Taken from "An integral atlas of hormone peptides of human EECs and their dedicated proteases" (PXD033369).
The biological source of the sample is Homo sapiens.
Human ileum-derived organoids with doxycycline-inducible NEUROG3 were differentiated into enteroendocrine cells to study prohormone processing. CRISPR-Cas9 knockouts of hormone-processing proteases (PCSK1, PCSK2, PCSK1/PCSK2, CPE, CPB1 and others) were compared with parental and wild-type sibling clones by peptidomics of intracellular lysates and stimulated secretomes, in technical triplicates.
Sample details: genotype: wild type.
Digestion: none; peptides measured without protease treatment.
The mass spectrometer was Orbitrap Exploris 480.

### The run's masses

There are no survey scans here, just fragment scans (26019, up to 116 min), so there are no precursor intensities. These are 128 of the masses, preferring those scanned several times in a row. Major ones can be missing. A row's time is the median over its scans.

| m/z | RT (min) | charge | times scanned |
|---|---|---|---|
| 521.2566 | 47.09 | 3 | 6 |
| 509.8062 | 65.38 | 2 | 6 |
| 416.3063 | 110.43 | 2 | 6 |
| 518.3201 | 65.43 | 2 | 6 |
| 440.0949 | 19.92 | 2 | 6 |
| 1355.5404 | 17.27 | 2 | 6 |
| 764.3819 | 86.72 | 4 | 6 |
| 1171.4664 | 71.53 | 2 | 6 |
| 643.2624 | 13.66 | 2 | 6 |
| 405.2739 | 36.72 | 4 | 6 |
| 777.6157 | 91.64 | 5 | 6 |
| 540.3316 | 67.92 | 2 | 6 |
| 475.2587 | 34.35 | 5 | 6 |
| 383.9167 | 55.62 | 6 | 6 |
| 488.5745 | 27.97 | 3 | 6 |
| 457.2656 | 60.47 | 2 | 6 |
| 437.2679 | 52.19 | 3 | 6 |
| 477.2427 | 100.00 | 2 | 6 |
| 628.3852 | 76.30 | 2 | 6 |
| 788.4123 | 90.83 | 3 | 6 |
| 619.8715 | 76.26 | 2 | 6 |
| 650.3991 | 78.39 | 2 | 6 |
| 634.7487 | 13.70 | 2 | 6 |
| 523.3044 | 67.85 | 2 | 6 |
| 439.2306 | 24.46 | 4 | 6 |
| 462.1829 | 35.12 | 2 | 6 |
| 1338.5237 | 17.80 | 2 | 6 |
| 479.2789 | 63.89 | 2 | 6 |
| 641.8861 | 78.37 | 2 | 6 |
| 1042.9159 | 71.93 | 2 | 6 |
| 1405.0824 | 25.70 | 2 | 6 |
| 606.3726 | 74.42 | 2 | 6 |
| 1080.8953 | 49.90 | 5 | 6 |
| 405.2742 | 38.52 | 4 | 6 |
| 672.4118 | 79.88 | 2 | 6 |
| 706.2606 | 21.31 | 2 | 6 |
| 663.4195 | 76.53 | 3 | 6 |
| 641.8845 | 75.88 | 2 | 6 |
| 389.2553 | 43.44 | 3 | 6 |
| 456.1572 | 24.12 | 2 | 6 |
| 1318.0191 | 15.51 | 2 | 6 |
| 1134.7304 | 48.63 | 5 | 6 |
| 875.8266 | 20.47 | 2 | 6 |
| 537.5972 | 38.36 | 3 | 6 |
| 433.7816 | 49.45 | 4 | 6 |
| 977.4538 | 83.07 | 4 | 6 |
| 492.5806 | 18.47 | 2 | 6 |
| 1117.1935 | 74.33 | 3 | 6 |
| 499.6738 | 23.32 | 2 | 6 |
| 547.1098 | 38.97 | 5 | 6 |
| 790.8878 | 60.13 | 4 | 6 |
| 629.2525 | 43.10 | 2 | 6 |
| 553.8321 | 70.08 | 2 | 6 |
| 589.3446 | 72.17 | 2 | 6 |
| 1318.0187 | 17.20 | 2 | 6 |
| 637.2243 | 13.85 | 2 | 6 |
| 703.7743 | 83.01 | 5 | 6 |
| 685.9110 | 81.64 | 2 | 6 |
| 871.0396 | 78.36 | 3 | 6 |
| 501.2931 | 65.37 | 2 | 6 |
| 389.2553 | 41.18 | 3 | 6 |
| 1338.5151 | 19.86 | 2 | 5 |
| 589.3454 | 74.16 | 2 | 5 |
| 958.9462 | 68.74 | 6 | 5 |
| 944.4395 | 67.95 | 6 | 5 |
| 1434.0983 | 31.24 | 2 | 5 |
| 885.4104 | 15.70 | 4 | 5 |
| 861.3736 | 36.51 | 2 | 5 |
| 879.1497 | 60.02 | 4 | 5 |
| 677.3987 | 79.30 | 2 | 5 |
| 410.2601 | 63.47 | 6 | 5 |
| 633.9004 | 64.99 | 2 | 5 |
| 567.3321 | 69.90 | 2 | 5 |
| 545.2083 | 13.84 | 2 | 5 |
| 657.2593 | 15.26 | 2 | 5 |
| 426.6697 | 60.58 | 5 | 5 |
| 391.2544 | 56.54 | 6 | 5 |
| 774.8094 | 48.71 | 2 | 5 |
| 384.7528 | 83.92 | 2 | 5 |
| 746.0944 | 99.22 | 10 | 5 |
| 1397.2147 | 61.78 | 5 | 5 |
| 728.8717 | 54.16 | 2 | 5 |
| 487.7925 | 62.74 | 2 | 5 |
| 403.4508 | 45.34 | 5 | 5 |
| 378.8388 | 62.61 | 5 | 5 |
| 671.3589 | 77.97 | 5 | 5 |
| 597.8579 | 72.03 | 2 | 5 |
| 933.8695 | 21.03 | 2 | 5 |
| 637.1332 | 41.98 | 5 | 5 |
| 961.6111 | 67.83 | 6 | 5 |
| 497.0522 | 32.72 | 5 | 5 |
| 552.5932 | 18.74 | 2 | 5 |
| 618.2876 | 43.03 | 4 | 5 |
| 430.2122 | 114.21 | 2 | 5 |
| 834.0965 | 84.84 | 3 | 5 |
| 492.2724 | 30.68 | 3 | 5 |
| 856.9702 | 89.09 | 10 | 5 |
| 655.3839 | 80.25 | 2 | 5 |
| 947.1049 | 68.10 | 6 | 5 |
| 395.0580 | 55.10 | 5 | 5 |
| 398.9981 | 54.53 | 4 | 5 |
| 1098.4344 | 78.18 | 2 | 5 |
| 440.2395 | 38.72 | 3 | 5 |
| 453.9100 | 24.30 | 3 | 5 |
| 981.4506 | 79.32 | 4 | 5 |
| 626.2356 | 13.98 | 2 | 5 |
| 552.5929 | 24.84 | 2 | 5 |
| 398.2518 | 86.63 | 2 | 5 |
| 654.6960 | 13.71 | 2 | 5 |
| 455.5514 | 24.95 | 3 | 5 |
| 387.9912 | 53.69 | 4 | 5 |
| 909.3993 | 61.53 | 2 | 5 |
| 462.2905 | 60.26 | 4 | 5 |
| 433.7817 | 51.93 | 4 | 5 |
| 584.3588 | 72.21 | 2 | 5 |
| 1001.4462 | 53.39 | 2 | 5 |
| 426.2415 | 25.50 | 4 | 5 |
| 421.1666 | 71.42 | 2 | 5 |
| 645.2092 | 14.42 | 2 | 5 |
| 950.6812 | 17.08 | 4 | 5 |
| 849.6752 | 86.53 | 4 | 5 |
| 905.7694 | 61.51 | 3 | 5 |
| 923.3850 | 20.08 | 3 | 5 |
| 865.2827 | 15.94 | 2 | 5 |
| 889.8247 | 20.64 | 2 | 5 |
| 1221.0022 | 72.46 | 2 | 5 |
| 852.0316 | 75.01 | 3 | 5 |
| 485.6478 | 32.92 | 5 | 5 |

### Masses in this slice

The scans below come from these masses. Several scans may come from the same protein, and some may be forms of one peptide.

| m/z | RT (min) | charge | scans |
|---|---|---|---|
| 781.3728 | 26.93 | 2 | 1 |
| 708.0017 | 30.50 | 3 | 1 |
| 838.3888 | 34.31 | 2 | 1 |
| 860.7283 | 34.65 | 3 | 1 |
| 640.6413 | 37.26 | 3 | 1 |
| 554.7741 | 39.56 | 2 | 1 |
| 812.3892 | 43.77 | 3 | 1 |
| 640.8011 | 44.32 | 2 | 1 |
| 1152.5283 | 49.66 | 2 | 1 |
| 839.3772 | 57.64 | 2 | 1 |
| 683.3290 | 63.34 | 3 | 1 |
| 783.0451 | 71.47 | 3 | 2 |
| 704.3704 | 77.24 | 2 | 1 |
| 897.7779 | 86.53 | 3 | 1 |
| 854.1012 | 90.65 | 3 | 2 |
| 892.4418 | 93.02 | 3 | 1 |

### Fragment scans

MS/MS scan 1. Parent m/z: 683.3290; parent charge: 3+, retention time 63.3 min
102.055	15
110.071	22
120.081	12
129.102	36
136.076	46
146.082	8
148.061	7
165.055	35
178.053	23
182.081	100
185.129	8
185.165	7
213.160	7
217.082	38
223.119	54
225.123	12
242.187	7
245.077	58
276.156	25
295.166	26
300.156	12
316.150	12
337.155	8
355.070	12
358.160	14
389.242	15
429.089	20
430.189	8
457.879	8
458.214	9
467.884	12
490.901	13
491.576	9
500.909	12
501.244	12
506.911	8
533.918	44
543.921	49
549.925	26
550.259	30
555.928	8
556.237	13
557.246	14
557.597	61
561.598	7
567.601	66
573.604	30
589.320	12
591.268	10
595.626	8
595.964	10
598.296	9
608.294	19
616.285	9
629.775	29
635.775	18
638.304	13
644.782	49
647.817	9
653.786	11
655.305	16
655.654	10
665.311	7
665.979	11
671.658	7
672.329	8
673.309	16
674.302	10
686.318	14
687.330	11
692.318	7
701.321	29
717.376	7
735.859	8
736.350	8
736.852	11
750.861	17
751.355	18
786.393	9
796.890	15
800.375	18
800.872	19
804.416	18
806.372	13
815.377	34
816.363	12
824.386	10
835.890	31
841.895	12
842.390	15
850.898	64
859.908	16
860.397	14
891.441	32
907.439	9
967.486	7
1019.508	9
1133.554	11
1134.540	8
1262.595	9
Peaks accounted for: {"imm. E": 102.055, "y1": 148.061, "a2": 217.082, "b2": 245.077, "y2": 276.156, "y5^2+": 295.166, "b3": 358.160, "y3": 389.242, "y9-18^2+": 501.244, "b5-18": 556.237, "y5": 589.320, "b6-18": 655.305, "b6": 673.309, "y6": 717.376, "b7": 786.393, "y7": 804.416, "y8": 891.441, "y9": 1019.508, "y10": 1133.554, "y11": 1262.595}
Sequence: DELSEVLENQSSQAELKE 0.99

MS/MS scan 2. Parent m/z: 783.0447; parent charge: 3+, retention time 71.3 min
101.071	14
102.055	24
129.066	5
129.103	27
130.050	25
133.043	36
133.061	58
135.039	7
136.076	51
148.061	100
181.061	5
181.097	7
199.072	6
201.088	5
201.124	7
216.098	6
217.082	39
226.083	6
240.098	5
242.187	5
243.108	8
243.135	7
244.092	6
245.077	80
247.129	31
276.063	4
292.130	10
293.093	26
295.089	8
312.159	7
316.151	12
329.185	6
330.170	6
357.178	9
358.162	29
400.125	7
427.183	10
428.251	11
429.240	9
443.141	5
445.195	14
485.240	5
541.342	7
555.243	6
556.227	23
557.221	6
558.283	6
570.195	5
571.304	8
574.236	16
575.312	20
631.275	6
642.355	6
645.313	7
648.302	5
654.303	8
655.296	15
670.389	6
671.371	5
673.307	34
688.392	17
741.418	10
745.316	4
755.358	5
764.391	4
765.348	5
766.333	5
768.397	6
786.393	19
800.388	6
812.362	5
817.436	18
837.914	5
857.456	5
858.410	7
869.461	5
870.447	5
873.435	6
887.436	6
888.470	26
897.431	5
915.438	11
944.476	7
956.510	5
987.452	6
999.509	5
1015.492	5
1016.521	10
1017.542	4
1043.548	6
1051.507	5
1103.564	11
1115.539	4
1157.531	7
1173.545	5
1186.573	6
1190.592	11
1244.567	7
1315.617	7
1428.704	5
Against scan 1, the neutral mass is about 299.15 Da heavier. Recurring here: that scan's b2, b3, b6, b7 and y1. Shifted by that mass: that scan's y2 to 575.312 (y5 here), y3 to 688.392 (y6 here), y5 to 888.470 (y8 here), y6 to 1016.521 (y9 here), y7 to 1103.564 (y10 here).
Peaks accounted for: {"imm. Q": 101.071, "imm. E": 102.055, "y1-18": 130.050, "y1": 148.061, "int. AE": 201.088, "int. LS": 201.124, "int. QS": 216.098, "a2": 217.082, "int. EN-18": 226.083, "int. LK": 242.187, "int. NQ": 243.108, "int. EL": 243.135, "int. EN": 244.092, "b2": 245.077, "y2": 247.129, "int. SEV": 316.151, "int. KEA": 329.185, "a3": 330.170, "int. LEN": 357.178, "b3": 358.162, "b4-18": 427.183, "int. KEAV": 428.251, "b4": 445.195, "int. LENQ": 485.240, "b5-18": 556.227, "y5-17": 558.283, "b5": 574.236, "y5": 575.312, "a6": 645.313, "b6-18": 655.296, "y6-17": 671.371, "b6": 673.307, "y6": 688.392, "b7": 786.393, "y7": 817.436, "y15^2+": 837.914, "y8-18": 870.447, "y16^2+": 887.436, "y8": 888.470, "b8-18": 897.431, "b8": 915.438, "y9-17": 999.509, "b18^2+": 1015.492, "y9": 1016.521, "y10": 1103.564, "b10": 1157.531, "y11": 1190.592, "b11": 1244.567}
Sequence: DELSEVLENQSSQAELKEAVE 0.99

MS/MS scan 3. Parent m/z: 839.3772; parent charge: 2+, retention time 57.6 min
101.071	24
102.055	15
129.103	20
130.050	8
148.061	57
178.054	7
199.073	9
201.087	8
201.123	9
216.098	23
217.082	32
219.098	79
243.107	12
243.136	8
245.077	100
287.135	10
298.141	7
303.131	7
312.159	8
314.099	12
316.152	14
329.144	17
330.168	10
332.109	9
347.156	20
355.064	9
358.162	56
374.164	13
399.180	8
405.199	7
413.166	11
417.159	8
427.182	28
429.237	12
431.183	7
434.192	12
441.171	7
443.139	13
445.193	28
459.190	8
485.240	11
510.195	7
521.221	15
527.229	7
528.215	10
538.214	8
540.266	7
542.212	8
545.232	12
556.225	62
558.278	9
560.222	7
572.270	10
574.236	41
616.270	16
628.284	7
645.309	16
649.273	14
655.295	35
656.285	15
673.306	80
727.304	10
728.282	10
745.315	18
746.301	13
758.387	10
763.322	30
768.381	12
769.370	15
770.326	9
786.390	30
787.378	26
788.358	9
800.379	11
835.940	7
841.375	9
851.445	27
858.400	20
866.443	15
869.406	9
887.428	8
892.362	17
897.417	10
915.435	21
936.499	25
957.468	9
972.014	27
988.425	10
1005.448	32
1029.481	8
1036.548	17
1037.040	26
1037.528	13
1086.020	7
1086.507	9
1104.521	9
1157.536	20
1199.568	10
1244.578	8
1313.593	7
Relative to scan 1, this peptide measures about 370.23 Da lighter. The peaks in common include scan 1's b2, b3, b6, b7 and y1. Shifted by that mass: scan 1's y5 to 219.098 (y2 here), y6 to 347.156 (y3 here), y7 to 434.192 (y4 here), y8 to 521.221 (y5 here), y9 to 649.273 (y6 here).
Peaks accounted for: {"imm. Q": 101.071, "imm. E": 102.055, "y1-18": 130.050, "y1": 148.061, "y2-18": 201.087, "int. LS": 201.123, "int. QS": 216.098, "a2": 217.082, "y2": 219.098, "int. NQ": 243.107, "int. EL": 243.136, "b2": 245.077, "int. SQA": 287.135, "int. SEV-18": 298.141, "int. QSS": 303.131, "int. SEV": 316.152, "y3-18": 329.144, "a3": 330.168, "y3": 347.156, "b3": 358.162, "y4-17": 417.159, "b4-18": 427.182, "int. LSEV": 429.237, "y4": 434.192, "b4": 445.193, "int. LENQ": 485.240, "y5": 521.221, "b5-18": 556.225, "b5": 574.236, "a6": 645.309, "y6": 649.273, "b6-18": 655.295, "b6": 673.306, "y7-18": 745.315, "y7-17": 746.301, "y7": 763.322, "b7-18": 768.381, "b7": 786.390, "y8": 892.362, "b8-18": 897.417, "b8": 915.435, "y9-17": 988.425, "y9": 1005.448, "b9": 1029.481, "y10-18": 1086.507, "y10": 1104.521, "b10": 1157.536, "b11": 1244.578, "b12-18": 1313.593}
Sequence: DELSEVLENQSSQAE 0.99

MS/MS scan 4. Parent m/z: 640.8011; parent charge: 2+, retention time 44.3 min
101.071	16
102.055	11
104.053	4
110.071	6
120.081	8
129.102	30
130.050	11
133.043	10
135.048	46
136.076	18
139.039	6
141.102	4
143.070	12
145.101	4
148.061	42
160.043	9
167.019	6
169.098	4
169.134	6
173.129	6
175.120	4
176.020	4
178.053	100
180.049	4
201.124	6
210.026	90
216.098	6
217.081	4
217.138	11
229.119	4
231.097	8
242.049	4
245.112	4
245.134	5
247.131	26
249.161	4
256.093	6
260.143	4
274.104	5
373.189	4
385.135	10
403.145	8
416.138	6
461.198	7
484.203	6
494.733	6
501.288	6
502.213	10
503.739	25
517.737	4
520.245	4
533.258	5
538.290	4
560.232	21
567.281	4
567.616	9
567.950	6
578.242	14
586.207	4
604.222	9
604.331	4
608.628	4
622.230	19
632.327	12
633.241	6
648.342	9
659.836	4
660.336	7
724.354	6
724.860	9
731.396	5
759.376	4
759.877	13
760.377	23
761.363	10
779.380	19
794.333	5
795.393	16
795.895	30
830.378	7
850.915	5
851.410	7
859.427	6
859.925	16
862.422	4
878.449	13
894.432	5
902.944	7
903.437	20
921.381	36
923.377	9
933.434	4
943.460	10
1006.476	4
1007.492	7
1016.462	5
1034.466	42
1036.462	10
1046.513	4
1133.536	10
Peaks accounted for: {"imm. E": 102.055, "imm. M": 104.053, "y1-18": 130.050, "imm. C(cam)": 133.043, "y1": 148.061, "y2-18": 229.119, "y2": 247.131, "b3-18": 256.093, "b3": 274.104, "int. C[Carbamidomethyl]IV": 373.189, "b4-18": 385.135, "b4": 403.145, "b8^2+": 461.198, "b5-18": 484.203, "int. KC[Carbamidomethyl]IV": 501.288, "b5": 502.213, "b9^2+": 517.737, "y4": 520.245, "int. MKC[Carbamidomethyl]I": 533.258, "y5": 648.342, "y6": 779.380, "y7": 878.449, "b8": 921.381, "a9": 1006.476, "y8": 1007.492, "b9-18": 1016.462, "b9": 1034.466, "b10": 1133.536}
Sequence: GDTEVMKC[Carbamidomethyl]IVE 0.99

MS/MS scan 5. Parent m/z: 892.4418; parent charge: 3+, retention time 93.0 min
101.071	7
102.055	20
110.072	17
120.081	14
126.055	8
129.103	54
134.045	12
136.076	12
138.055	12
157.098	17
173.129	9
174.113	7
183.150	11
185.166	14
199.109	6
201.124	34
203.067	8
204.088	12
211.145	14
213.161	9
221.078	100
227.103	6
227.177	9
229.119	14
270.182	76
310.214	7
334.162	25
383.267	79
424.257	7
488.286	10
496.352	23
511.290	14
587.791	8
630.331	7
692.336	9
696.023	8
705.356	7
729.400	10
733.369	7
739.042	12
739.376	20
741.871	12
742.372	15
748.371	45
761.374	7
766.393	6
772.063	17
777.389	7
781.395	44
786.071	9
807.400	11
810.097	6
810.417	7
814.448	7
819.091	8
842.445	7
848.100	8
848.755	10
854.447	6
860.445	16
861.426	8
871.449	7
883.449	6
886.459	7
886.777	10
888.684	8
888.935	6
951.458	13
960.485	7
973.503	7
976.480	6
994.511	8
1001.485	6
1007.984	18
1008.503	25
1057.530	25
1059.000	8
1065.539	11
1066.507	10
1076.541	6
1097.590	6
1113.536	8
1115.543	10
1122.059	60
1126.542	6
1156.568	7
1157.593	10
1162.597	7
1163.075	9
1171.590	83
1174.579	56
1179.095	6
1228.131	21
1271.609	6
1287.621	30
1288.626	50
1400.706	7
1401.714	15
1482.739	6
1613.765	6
Peaks accounted for: {"imm. E": 102.055, "y1": 134.045, "a2": 183.150, "y2-18": 203.067, "b2": 211.145, "y2": 221.078, "b3": 310.214, "y3": 334.162, "b4": 424.257, "b5": 511.290, "b13^2+": 692.336, "b7": 739.376, "b14^2+": 741.871, "b14^2+ 13C": 742.372, "b15^2+": 807.400, "b16^2+": 871.449, "parent-17^3+": 886.777, "b17^2+": 951.458, "b19^2+": 1057.530, "b20-17^2+": 1113.536, "b20^2+": 1122.059, "y20^2+": 1126.542, "b21-17^2+": 1163.075, "b21^2+": 1171.590, "b22^2+": 1228.131, "b14": 1482.739, "b15": 1613.765}
Sequence: LPVNSPMNKGDTEVMKC[Carbamidomethyl]IVEVISD 0.99

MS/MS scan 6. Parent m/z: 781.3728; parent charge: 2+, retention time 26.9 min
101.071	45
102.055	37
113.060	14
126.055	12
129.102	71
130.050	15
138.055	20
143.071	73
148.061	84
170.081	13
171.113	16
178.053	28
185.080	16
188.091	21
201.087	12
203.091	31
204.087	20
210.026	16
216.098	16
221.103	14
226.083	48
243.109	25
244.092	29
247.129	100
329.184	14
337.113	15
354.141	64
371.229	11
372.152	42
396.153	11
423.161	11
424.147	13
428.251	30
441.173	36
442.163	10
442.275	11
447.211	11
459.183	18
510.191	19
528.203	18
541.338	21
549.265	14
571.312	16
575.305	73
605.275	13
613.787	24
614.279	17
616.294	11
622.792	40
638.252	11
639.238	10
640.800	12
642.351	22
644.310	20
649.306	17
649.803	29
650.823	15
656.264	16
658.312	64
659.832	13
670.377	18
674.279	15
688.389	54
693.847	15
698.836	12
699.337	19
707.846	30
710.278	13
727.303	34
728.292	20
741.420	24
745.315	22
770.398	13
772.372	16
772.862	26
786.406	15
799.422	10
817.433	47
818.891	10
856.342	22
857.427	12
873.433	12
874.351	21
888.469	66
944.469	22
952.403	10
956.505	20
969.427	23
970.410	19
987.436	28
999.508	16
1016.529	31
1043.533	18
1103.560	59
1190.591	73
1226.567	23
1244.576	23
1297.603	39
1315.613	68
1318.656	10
Relative to scan 2, this peptide measures about 785.38 Da lighter. Recurring here: that scan's y2, y5, y6, y7, y8, y9, y10 and y11. Moved by the same mass, divided by the ion's charge: that scan's b10 to 372.152 (b3 here), b11 to 459.183 (b4 here), b18^2+ to 622.792 (b11^2+ here).
Peaks accounted for: {"imm. Q": 101.071, "a1": 102.055, "y1-18": 130.050, "y1": 148.061, "int. AV": 171.113, "int. AE": 201.087, "a2": 216.098, "b2-18": 226.083, "int. NQ": 243.109, "b2": 244.092, "y2": 247.129, "int. KEA": 329.184, "b3-18": 354.141, "int. ELK": 371.229, "b3": 372.152, "int. KEAV": 428.251, "b4-18": 441.173, "y4": 447.211, "b4": 459.183, "b5-18": 528.203, "b10-18^2+": 549.265, "y5": 575.305, "b11-18^2+": 613.787, "b11-17^2+": 614.279, "b11^2+": 622.792, "b12-18^2+": 649.306, "b12-17^2+": 649.803, "y12-18^2+": 650.823, "b6-18": 656.264, "b12^2+": 658.312, "y12^2+": 659.832, "y6-18": 670.377, "b6": 674.279, "y6": 688.389, "b13-18^2+": 698.836, "b13-17^2+": 699.337, "b13^2+": 707.846, "b7-18": 727.303, "b7-17": 728.292, "b7": 745.315, "parent-18^2+": 772.372, "parent-17^2+": 772.862, "y7-18": 799.422, "y7": 817.433, "b8-18": 856.342, "b8": 874.351, "y8": 888.469, "b9-18": 969.427, "b9-17": 970.410, "b9": 987.436, "y9-17": 999.508, "y9": 1016.529, "y10": 1103.560, "y11": 1190.591, "b11-18": 1226.567, "b11": 1244.576, "b12-18": 1297.603, "b12": 1315.613, "y12": 1318.656}
Sequence: ENQSSQAELKEAVE 0.99

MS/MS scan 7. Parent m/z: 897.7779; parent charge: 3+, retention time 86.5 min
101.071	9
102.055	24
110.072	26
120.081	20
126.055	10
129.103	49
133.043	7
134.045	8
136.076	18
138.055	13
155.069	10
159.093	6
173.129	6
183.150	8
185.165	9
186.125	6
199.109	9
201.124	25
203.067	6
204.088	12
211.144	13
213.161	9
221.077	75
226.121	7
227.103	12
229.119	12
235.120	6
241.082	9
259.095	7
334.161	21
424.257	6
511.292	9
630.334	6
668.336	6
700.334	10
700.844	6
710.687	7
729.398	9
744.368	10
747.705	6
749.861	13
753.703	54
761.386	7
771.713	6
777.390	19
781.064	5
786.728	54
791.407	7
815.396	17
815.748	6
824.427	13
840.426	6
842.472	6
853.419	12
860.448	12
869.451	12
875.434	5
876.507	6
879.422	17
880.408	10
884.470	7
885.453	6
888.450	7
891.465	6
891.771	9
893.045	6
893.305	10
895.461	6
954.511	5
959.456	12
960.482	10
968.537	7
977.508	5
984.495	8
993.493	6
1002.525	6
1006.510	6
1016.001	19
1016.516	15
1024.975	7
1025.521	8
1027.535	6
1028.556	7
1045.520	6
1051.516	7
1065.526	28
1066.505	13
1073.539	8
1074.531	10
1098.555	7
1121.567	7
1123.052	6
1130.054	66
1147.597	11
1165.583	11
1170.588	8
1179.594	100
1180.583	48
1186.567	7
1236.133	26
Compared with scan 5, the neutral mass is about 16.01 Da heavier. Recurring here: that scan's b2, b4, b5, y1, y2 and y3. Moved by the same mass, divided by the ion's charge: that scan's b13^2+ to 700.334, b14^2+ to 749.861, b15^2+ to 815.396, b17^2+ to 959.456, b19^2+ to 1065.526.
Peaks accounted for: {"imm. E": 102.055, "imm. C(cam)": 133.043, "y1": 134.045, "a2": 183.150, "y2-18": 203.067, "b2": 211.144, "y2": 221.077, "y3": 334.161, "b4": 424.257, "b5": 511.292, "b13^2+": 700.334, "b14^2+": 749.861, "b15^2+": 815.396, "b16^2+": 879.422, "parent-18^3+": 891.771, "b17^2+": 959.456, "b18^2+": 1016.001, "y9-17": 1045.520, "b19^2+": 1065.526, "b20^2+": 1130.054, "b21-18^2+": 1170.588, "b21^2+": 1179.594, "b22^2+": 1236.133}
Sequence: LPVNSPM[Oxidation]NKGDTEVMKC[Carbamidomethyl]IVEVISD 0.85; LPVNSPMNKGDTEVM[Oxidation]KC[Carbamidomethyl]IVEVISD 0.10
These differ only in where the modification sits.

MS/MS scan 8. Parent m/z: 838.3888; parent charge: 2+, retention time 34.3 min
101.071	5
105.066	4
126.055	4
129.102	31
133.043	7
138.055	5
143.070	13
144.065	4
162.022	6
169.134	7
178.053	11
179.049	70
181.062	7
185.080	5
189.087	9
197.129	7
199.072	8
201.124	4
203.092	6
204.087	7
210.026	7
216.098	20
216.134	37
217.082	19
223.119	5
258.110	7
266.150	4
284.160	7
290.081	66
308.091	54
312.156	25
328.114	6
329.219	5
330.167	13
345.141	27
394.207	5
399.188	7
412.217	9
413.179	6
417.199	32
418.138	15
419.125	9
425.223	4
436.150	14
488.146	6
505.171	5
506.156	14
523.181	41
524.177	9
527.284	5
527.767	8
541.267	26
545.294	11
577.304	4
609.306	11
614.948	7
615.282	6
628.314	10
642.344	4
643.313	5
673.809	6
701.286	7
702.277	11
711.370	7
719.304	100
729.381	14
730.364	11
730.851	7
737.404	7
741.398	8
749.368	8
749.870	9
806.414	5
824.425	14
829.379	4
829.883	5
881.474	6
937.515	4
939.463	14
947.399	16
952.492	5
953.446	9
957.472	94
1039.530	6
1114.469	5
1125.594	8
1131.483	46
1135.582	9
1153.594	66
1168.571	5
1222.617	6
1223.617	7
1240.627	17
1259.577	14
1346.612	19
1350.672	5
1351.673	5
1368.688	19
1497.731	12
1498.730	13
Peaks accounted for: {"imm. Q": 101.071, "imm. C(cam)": 133.043, "int. PV-28": 169.134, "y1": 179.049, "a2": 189.087, "int. PV": 197.129, "b2-18": 199.072, "int. LS": 201.124, "int. SQ": 216.098, "int. SK": 216.134, "b2": 217.082, "int. QE": 258.110, "int. PVS-18": 266.150, "int. PVS": 284.160, "y2-18": 290.081, "y2": 308.091, "b3-18": 312.156, "int. LSK": 329.219, "b3": 330.167, "int. SQE": 345.141, "b4-18": 399.188, "int. PVSQ": 412.217, "b4": 417.199, "y3-18": 418.138, "y3-17": 419.125, "int. PMPV": 425.223, "y3": 436.150, "y4-18": 505.171, "y4-17": 506.156, "y4": 523.181, "b5-18": 527.284, "b10^2+": 527.767, "b5": 545.294, "b11^2+": 577.304, "int. PSPMPV": 609.306, "b6": 642.344, "y12^2+": 673.809, "y6-17": 702.277, "b7-18": 711.370, "y6": 719.304, "b7": 729.381, "b14^2+": 749.368, "b14^2+ 13C": 749.870, "parent-18^2+": 829.379, "parent-18^2+ 13C": 829.883, "b9-18": 939.463, "y8": 947.399, "b9": 957.472, "a11": 1125.594, "y10": 1131.483, "b11-18": 1135.582, "b11": 1153.594, "b12-18": 1222.617, "b12-18 13C": 1223.617, "b12": 1240.627, "y11": 1259.577, "y12": 1346.612, "b13-18": 1350.672, "b13-18 13C": 1351.673, "b13": 1368.688, "b14": 1497.731, "b14 13C": 1498.730}
Sequence: DTLSKPSPMPVSQEC[Carbamidomethyl] 0.99

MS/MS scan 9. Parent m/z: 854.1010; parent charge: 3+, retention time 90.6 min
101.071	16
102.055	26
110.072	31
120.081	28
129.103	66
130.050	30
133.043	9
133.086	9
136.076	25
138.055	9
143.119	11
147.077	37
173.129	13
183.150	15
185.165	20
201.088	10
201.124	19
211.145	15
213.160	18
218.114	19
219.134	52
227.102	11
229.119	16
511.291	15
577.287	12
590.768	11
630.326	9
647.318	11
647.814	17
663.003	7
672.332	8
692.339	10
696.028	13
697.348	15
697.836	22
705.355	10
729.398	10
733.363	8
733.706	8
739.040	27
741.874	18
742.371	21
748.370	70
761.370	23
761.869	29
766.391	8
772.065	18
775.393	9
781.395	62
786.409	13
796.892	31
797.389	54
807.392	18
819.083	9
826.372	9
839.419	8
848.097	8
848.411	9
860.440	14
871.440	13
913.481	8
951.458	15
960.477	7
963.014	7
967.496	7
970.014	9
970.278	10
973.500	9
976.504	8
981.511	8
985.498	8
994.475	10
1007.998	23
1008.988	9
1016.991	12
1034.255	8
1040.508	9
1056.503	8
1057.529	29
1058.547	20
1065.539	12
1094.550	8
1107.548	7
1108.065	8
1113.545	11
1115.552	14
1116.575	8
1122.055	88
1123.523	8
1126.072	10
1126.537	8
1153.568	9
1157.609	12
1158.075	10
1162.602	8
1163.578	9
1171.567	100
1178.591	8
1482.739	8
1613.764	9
Relative to scan 5, this peptide measures about 115.02 Da lighter. The peaks in common include that scan's b14^2+, b15, b15^2+, b16^2+, b17^2+, b19^2+, b20^2+ and b21^2+. Moved by the same mass: that scan's y3 to 219.134 (y2 here).
Peaks accounted for: {"imm. E": 102.055, "imm. C(cam)": 133.043, "a2": 183.150, "y2-18": 201.124, "b2": 211.145, "y2": 219.134, "b5": 511.291, "b11^2+": 577.287, "b13^2+": 692.339, "b14-17^2+": 733.363, "b14^2+": 741.874, "b14^2+ 13C": 742.371, "y13^2+": 761.869, "y14-18^2+": 781.395, "b15^2+": 807.392, "parent-18^3+": 848.097, "parent-17^3+": 848.411, "b16^2+": 871.440, "b17^2+": 951.458, "b9": 981.511, "b18^2+": 1007.998, "y18-17^2+": 1016.991, "b19^2+": 1057.529, "b20-17^2+": 1113.545, "b20^2+": 1122.055, "b11": 1153.568, "b21^2+": 1171.567, "b14": 1482.739, "b15": 1613.764}
Sequence: LPVNSPMNKGDTEVMKC[Carbamidomethyl]IVEVIS 0.99

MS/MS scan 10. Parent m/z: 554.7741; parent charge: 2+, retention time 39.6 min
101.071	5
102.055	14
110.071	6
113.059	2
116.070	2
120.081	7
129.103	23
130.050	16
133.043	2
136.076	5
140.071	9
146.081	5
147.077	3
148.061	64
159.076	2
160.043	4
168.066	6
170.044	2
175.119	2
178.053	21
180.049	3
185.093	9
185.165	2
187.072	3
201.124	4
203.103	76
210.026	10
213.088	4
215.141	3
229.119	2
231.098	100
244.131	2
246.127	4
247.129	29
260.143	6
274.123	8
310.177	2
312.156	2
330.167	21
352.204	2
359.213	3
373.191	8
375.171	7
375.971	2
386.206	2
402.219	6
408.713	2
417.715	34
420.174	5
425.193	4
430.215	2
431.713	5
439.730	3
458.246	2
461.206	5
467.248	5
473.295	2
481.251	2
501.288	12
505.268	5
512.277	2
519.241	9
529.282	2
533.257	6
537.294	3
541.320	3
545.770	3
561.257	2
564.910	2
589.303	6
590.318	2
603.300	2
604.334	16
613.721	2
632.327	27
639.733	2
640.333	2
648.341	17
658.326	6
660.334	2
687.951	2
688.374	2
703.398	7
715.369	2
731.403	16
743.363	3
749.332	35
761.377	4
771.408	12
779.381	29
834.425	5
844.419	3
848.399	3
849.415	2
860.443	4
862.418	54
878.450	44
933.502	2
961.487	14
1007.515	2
Compared with scan 4, the neutral mass is about 172.05 Da lighter. Shared peaks include that scan's y1, y2, y5, y6 and y7. Shifted by that mass, divided by the ion's charge: that scan's b4 to 231.098 (b2 here), b5 to 330.167 (b3 here), b8 to 749.332 (b6 here), b8^2+ to 375.171 (b6^2+ here), b9 to 862.418 (b7 here).
Peaks accounted for: {"imm. E": 102.055, "y1-18": 130.050, "imm. C(cam)": 133.043, "y1": 148.061, "a2": 203.103, "b2-18": 213.088, "y2-18": 229.119, "b2": 231.098, "int. C[Carbamidomethyl]I-28": 246.127, "y2": 247.129, "int. MK": 260.143, "int. C[Carbamidomethyl]I": 274.123, "b3-18": 312.156, "b3": 330.167, "int. VMK": 359.213, "int. C[Carbamidomethyl]IV": 373.191, "b6^2+": 375.171, "int. KC[Carbamidomethyl]I": 402.219, "int. MKC[Carbamidomethyl]": 420.174, "b7^2+": 431.713, "y7^2+": 439.730, "b4": 461.206, "b8^2+": 481.251, "int. KC[Carbamidomethyl]IV": 501.288, "int. VMKC[Carbamidomethyl]": 519.241, "int. MKC[Carbamidomethyl]I": 533.257, "parent-18^2+": 545.770, "b5": 589.303, "y5": 648.341, "b6": 749.332, "y6-18": 761.377, "y6": 779.381, "a7": 834.425, "y7-18": 860.443, "b7": 862.418, "y7": 878.450, "b8": 961.487}
Sequence: TEVMKC[Carbamidomethyl]IVE 0.99

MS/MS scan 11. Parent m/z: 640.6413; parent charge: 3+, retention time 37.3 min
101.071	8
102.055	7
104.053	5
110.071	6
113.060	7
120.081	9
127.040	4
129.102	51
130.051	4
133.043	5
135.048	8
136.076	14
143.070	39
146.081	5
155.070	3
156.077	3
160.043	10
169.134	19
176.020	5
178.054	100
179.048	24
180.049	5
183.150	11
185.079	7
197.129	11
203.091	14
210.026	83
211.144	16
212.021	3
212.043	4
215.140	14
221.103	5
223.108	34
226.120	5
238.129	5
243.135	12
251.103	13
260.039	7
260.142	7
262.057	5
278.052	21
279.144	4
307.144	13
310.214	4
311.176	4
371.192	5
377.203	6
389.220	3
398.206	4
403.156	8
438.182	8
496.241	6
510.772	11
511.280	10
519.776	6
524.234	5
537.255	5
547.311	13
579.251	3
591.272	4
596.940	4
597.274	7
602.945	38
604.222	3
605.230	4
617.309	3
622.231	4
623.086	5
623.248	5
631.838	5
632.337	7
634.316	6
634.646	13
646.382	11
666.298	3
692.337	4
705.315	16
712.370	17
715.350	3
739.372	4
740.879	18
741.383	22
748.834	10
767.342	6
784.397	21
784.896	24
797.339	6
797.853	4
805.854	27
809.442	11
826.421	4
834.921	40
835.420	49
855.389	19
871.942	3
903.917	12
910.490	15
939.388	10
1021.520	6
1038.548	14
Compared with scan 9, this peptide measures about 640.38 Da lighter. Shared peaks include that scan's b2, b5 and b13^2+.
Peaks accounted for: {"imm. E": 102.055, "imm. M": 104.053, "imm. C(cam)": 133.043, "y1": 179.048, "y1 13C": 180.049, "a2": 183.150, "b2": 211.144, "y2": 307.144, "b3": 310.214, "int. PVNS": 398.206, "y3": 438.182, "b10-18^2+": 510.772, "b5": 511.280, "b10^2+": 519.776, "y4": 537.255, "y10^2+": 591.272, "y16^3+": 602.945, "parent-18^3+": 634.646, "y5": 666.298, "b13^2+": 692.337, "y12^2+": 705.315, "b7": 739.372, "y13^2+": 748.834, "y6": 767.342, "y14-17^2+": 797.339, "y14^2+": 805.854, "b8-18": 835.420, "y15^2+": 855.389, "y16^2+": 903.917, "y8": 939.388, "b10-17": 1021.520, "b10": 1038.548}
Sequence: LPVNSPMNKGDTEVMKC[Carbamidomethyl] 0.99

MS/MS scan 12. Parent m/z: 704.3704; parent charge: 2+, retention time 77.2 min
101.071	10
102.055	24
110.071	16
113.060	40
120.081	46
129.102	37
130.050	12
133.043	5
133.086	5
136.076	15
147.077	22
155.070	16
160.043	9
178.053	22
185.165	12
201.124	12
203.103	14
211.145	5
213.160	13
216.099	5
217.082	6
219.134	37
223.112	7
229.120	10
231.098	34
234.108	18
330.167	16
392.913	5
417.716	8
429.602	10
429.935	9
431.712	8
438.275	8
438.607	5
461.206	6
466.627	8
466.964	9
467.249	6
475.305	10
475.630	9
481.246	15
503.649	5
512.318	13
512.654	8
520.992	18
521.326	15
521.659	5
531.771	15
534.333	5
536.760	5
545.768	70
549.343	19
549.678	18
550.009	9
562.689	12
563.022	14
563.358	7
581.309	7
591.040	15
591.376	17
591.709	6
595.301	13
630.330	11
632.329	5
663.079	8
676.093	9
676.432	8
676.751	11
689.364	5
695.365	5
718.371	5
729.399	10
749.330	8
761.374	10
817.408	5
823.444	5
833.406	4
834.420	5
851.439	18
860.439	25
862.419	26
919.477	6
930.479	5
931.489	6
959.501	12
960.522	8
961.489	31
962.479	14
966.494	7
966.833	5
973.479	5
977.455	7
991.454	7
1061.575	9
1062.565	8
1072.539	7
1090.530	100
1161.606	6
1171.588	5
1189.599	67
Compared with scan 10, this peptide measures about 299.19 Da heavier. The peaks in common include that scan's b2, b3, b4, b6, b7, b7^2+, b8 and b8^2+.
Peaks accounted for: {"imm. E": 102.055, "imm. C(cam)": 133.043, "y2-18": 201.124, "a2": 203.103, "y2": 219.134, "b2": 231.098, "b3": 330.167, "b7^2+": 431.712, "b4": 461.206, "b8^2+": 481.246, "b9-18^2+": 536.760, "b9^2+": 545.768, "b10^2+": 595.301, "parent-18^2+": 695.365, "b6": 749.330, "a7": 834.420, "b7": 862.419, "b8": 961.489, "b9": 1090.530, "a10": 1161.606, "b10-18": 1171.588, "b10": 1189.599}
Sequence: TEVMKC[Carbamidomethyl]IVEVIS 0.90

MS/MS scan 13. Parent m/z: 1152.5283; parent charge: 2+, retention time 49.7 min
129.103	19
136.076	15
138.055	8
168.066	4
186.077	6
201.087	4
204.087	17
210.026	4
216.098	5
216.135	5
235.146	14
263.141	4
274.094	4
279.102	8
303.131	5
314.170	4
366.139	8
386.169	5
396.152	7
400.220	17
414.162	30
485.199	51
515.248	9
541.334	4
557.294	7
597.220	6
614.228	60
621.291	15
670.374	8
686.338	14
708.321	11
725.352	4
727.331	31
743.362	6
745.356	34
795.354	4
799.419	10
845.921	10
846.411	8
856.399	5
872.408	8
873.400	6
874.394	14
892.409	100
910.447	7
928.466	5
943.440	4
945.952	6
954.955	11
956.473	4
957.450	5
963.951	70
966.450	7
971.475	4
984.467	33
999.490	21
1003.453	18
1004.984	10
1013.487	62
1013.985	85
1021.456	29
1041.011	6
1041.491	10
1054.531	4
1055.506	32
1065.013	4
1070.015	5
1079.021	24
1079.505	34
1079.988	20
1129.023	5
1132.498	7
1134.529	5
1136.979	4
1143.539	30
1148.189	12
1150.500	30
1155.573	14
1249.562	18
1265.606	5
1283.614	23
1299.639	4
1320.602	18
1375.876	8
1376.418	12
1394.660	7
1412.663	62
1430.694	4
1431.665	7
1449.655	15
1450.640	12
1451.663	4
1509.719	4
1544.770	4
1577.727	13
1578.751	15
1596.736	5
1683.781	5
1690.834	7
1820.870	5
Peaks accounted for: {"int. AE": 201.087, "int. SQ": 216.098, "int. SK": 216.135, "y2": 279.102, "int. SSQ": 303.131, "int. AEL": 314.170, "a4": 386.169, "b4-18": 396.152, "int. PSSK": 400.220, "b4": 414.162, "b5": 485.199, "int. PSSKD": 515.248, "b6-17": 597.220, "y5": 621.291, "y6": 708.321, "b7": 727.331, "y7": 795.354, "y15^2+": 845.921, "y8-18": 874.394, "y8": 892.409, "y16^2+": 910.447, "y17^2+": 945.952, "b18-18^2+": 954.955, "a9": 956.473, "b18^2+": 963.951, "b9-18": 966.450, "b9": 984.467, "y9-18": 1003.453, "b19-17^2+": 1004.984, "b19^2+": 1013.487, "b19^2+ 13C": 1013.985, "y9": 1021.456, "b10": 1055.506, "b20-18^2+": 1070.015, "b20^2+": 1079.021, "y10-18": 1132.498, "parent-18^2+": 1143.539, "y10": 1150.500, "y11": 1249.562, "b12-18": 1265.606, "b12": 1283.614, "y12": 1320.602, "b13-18": 1394.660, "b13": 1412.663, "y13": 1449.655, "b14": 1509.719, "y14": 1577.727, "b15-18": 1578.751, "b15": 1596.736, "b16": 1683.781, "y15": 1690.834}
Sequence: [Gln->pyro-Glu]-QSSQAELKEAVEEPSSKDVME 0.99

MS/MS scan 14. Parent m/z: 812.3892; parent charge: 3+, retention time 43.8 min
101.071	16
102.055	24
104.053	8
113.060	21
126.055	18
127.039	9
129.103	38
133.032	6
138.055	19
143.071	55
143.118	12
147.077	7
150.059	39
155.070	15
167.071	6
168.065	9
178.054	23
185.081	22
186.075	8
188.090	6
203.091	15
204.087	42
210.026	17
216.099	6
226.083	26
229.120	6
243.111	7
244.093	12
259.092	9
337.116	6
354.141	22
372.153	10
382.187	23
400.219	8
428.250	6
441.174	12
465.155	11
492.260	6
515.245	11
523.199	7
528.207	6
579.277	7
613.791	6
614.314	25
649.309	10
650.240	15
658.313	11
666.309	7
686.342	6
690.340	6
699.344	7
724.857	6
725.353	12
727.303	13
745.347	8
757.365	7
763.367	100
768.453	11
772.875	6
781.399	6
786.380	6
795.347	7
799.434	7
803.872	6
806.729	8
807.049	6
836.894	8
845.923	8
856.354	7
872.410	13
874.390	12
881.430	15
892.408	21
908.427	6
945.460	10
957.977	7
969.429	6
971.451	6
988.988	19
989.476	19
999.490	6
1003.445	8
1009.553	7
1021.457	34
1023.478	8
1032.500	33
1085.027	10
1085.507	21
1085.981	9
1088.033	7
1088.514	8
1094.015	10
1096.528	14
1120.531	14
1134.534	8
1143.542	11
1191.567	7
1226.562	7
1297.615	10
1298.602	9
Compared with scan 6, this peptide measures about 873.41 Da heavier. Recurring here: scan 6's b2, b3 and b12^2+. Shifted by that mass, divided by the ion's charge: scan 6's y1 to 1021.457 (y9 here), y2 to 1120.531 (y10 here), y12^2+ to 1096.528 (y20^2+ here).
Peaks accounted for: {"imm. Q": 101.071, "a1": 102.055, "imm. M": 104.053, "y1": 150.059, "a2": 216.099, "b2-18": 226.083, "int. VE": 229.120, "int. NQ": 243.111, "b2": 244.093, "int. EE": 259.092, "b3-18": 354.141, "b3": 372.153, "y7^2+": 382.187, "int. PSSK": 400.219, "int. KEAV": 428.250, "b4-18": 441.174, "int. PSSKD": 515.245, "b5-18": 528.207, "y5": 579.277, "b11-18^2+": 613.791, "int. PSSKDV": 614.314, "b12-18^2+": 649.309, "b12^2+": 658.313, "y6": 666.309, "b13-17^2+": 699.344, "y13^2+": 724.857, "b7-18": 727.303, "y7-18": 745.347, "y7": 763.367, "y14-17^2+": 772.875, "y14^2+": 781.399, "b15^2+": 836.894, "y15^2+": 845.923, "b8-18": 856.354, "y8-18": 874.390, "y16^2+": 881.430, "y8": 892.408, "y17^2+": 945.460, "b9-18": 969.429, "y18^2+": 988.988, "y9-18": 1003.445, "y9": 1021.457, "y19-18^2+": 1023.478, "y19^2+": 1032.500, "b20-17^2+": 1085.507, "b20^2+": 1094.015, "y20^2+": 1096.528, "y10": 1120.531, "b21-18^2+": 1134.534, "b21^2+": 1143.542, "y11": 1191.567, "b11-18": 1226.562, "b12-18": 1297.615, "b12-17": 1298.602}
Sequence: ENQSSQAELKEAVEEPSSKDVM 0.90

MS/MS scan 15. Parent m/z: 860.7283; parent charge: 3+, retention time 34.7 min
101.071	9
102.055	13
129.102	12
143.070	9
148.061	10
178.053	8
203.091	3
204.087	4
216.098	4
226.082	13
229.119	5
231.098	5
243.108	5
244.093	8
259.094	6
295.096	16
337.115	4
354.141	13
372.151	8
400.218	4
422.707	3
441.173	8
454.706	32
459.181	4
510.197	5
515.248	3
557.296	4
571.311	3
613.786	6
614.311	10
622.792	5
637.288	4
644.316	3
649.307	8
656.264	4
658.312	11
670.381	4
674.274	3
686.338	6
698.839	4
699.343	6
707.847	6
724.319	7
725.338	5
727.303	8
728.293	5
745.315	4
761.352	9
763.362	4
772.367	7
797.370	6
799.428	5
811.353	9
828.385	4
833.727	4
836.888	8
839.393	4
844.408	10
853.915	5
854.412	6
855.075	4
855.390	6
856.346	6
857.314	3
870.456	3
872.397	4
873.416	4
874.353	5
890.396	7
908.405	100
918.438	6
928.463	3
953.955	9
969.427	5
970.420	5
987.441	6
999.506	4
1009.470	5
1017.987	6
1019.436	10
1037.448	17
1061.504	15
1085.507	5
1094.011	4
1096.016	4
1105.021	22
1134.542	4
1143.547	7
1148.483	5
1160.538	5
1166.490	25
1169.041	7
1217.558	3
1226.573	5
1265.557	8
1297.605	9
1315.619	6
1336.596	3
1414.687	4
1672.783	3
Relative to scan 14, this peptide measures about 145.02 Da heavier. Shared peaks include scan 14's b2, b3, b12^2+, b15^2+, b20^2+ and b21^2+. Moved by the same mass, divided by the ion's charge: scan 14's y7 to 908.405 (y8 here), y7^2+ to 454.706 (y8^2+ here), y8 to 1037.448 (y9 here), y9 to 1166.490 (y10 here), y10 to 1265.557 (y11 here).
Peaks accounted for: {"imm. Q": 101.071, "a1": 102.055, "y1": 148.061, "a2": 216.098, "b2-18": 226.082, "int. VE": 229.119, "y2-64": 231.098, "int. NQ": 243.108, "b2": 244.093, "int. EE": 259.094, "y2": 295.096, "b3-18": 354.141, "b3": 372.151, "int. PSSK": 400.218, "y8-64^2+": 422.707, "b4-18": 441.173, "y8^2+": 454.706, "b4": 459.181, "int. PSSKD": 515.248, "b11-18^2+": 613.786, "b11^2+": 622.792, "y5": 637.288, "b12-18^2+": 649.307, "b6-18": 656.264, "b12^2+": 658.312, "b6": 674.274, "b13-18^2+": 698.839, "b13-18^2+ 13C": 699.343, "b13^2+": 707.847, "y6": 724.319, "b7-18": 727.303, "b7-17": 728.293, "b7": 745.315, "b14-18^2+": 763.362, "b14^2+": 772.367, "y14^2+": 797.370, "y7": 811.353, "b15-17^2+": 828.385, "b15^2+": 836.888, "parent-64^3+": 839.393, "y8-64": 844.408, "y15^2+": 853.915, "y15^2+ 13C": 854.412, "b8-18": 856.346, "b8": 874.353, "y8-18": 890.396, "y8": 908.405, "y16^2+": 918.438, "y17^2+": 953.955, "b9-18": 969.427, "b9-17": 970.420, "b9": 987.441, "y18-17^2+": 1009.470, "y18^2+": 1017.987, "y9-18": 1019.436, "y9": 1037.448, "y19^2+": 1061.504, "b20-17^2+": 1085.507, "b20^2+": 1094.011, "y20-18^2+": 1096.016, "y20^2+": 1105.021, "b21-18^2+": 1134.542, "b21^2+": 1143.547, "y10-18": 1148.483, "y21-17^2+": 1160.538, "y10": 1166.490, "y21^2+": 1169.041, "y22-17^2+": 1217.558, "b11-18": 1226.573, "y11": 1265.557, "b12-18": 1297.605, "b12": 1315.619, "y12": 1336.596, "b13": 1414.687, "b15": 1672.783}
Sequence: ENQSSQAELKEAVEEPSSKDVM[Oxidation]E 0.99

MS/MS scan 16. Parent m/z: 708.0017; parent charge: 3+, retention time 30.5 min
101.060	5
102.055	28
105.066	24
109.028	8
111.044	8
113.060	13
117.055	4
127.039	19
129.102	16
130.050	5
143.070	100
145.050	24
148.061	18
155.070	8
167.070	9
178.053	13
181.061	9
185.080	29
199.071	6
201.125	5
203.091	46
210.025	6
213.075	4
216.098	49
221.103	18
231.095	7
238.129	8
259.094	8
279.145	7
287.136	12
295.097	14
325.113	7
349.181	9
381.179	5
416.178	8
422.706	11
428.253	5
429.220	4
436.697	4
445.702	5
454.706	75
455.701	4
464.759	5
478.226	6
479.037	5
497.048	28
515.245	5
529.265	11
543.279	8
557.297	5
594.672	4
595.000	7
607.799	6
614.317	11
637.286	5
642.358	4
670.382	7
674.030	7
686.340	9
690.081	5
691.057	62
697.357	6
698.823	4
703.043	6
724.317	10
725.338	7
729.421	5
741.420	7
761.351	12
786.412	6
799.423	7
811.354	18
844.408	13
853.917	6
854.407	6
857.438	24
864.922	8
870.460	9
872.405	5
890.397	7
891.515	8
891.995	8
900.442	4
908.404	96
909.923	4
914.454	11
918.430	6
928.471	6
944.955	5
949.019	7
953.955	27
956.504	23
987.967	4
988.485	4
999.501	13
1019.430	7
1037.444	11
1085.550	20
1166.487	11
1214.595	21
Compared with scan 15, this peptide measures about 458.18 Da lighter. The peaks in common include scan 15's y7, y8, y8^2+, y9, y10, y15^2+, y16^2+ and y17^2+. Moved by the same mass: that scan's b6 to 216.098 (b2 here), b7 to 287.136 (b3 here), b8 to 416.178 (b4 here), b9 to 529.265 (b5 here), b12 to 857.438 (b8 here).
Peaks accounted for: {"imm. E": 102.055, "y1-18": 130.050, "y1": 148.061, "b2-17": 199.071, "b2": 216.098, "int. EE": 259.094, "b3": 287.136, "y2": 295.097, "b4": 416.178, "y8-64^2+": 422.706, "int. KEAV": 428.253, "b8^2+": 429.220, "y8-18^2+": 445.702, "y8^2+": 454.706, "int. PSSKD": 515.245, "b5": 529.265, "b10^2+": 543.279, "b11^2+": 607.799, "int. PSSKDV": 614.317, "y5": 637.286, "y6": 724.317, "b7": 786.412, "y7": 811.354, "y8-64": 844.408, "y15^2+": 853.917, "b8": 857.438, "b16^2+": 864.922, "y8-18": 890.397, "y8": 908.404, "y16-17^2+": 909.923, "b17^2+": 914.454, "y16^2+": 918.430, "y17-18^2+": 944.955, "y17^2+": 953.955, "b9": 956.504, "b18^2+": 987.967, "y9-18": 1019.430, "y9": 1037.444, "b10": 1085.550, "y10": 1166.487, "b11": 1214.595}
Sequence: SQAELKEAVEEPSSKDVM[Oxidation]E 0.99

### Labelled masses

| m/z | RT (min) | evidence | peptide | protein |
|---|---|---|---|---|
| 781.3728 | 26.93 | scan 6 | ENQSSQAELKEAVE | CHGA |
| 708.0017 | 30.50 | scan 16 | SQAELKEAVEEPSSKDVM[Oxidation]E | CHGA |
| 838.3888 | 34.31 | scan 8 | DTLSKPSPMPVSQEC[Carbamidomethyl] | CHGA |
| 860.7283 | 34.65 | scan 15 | ENQSSQAELKEAVEEPSSKDVM[Oxidation]E | CHGA |
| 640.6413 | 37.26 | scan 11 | LPVNSPMNKGDTEVMKC[Carbamidomethyl] | CHGA |
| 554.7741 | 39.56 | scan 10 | TEVMKC[Carbamidomethyl]IVE | CHGA |
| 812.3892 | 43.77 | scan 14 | ENQSSQAELKEAVEEPSSKDVM | CHGA |
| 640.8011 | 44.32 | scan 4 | GDTEVMKC[Carbamidomethyl]IVE | CHGA |
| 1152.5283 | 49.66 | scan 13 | [Gln->pyro-Glu]-QSSQAELKEAVEEPSSKDVME | CHGA |
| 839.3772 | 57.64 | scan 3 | DELSEVLENQSSQAE | CHGA |
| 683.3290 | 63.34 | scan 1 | DELSEVLENQSSQAELKE | CHGA |
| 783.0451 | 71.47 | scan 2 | DELSEVLENQSSQAELKEAVE | CHGA |
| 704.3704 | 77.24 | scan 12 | TEVMKC[Carbamidomethyl]IVEVIS | CHGA |
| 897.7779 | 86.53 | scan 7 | LPVNSPM[Oxidation]NKGDTEVMKC[Carbamidomethyl]IVEVISD (site uncertain) | CHGA |
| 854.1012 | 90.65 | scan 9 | LPVNSPMNKGDTEVMKC[Carbamidomethyl]IVEVIS | CHGA |
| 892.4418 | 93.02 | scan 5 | LPVNSPMNKGDTEVMKC[Carbamidomethyl]IVEVISD | CHGA |

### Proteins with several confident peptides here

- Scans 1, 2, 3, 4, 5, 6, 7, 8, 9, 10, 11, 12, 13, 14, 15 and 16: 15 peptides of Chromogranin-A (CHGA, P10645). These scans cover residues 19-56 and 102-131 of its 457 residues.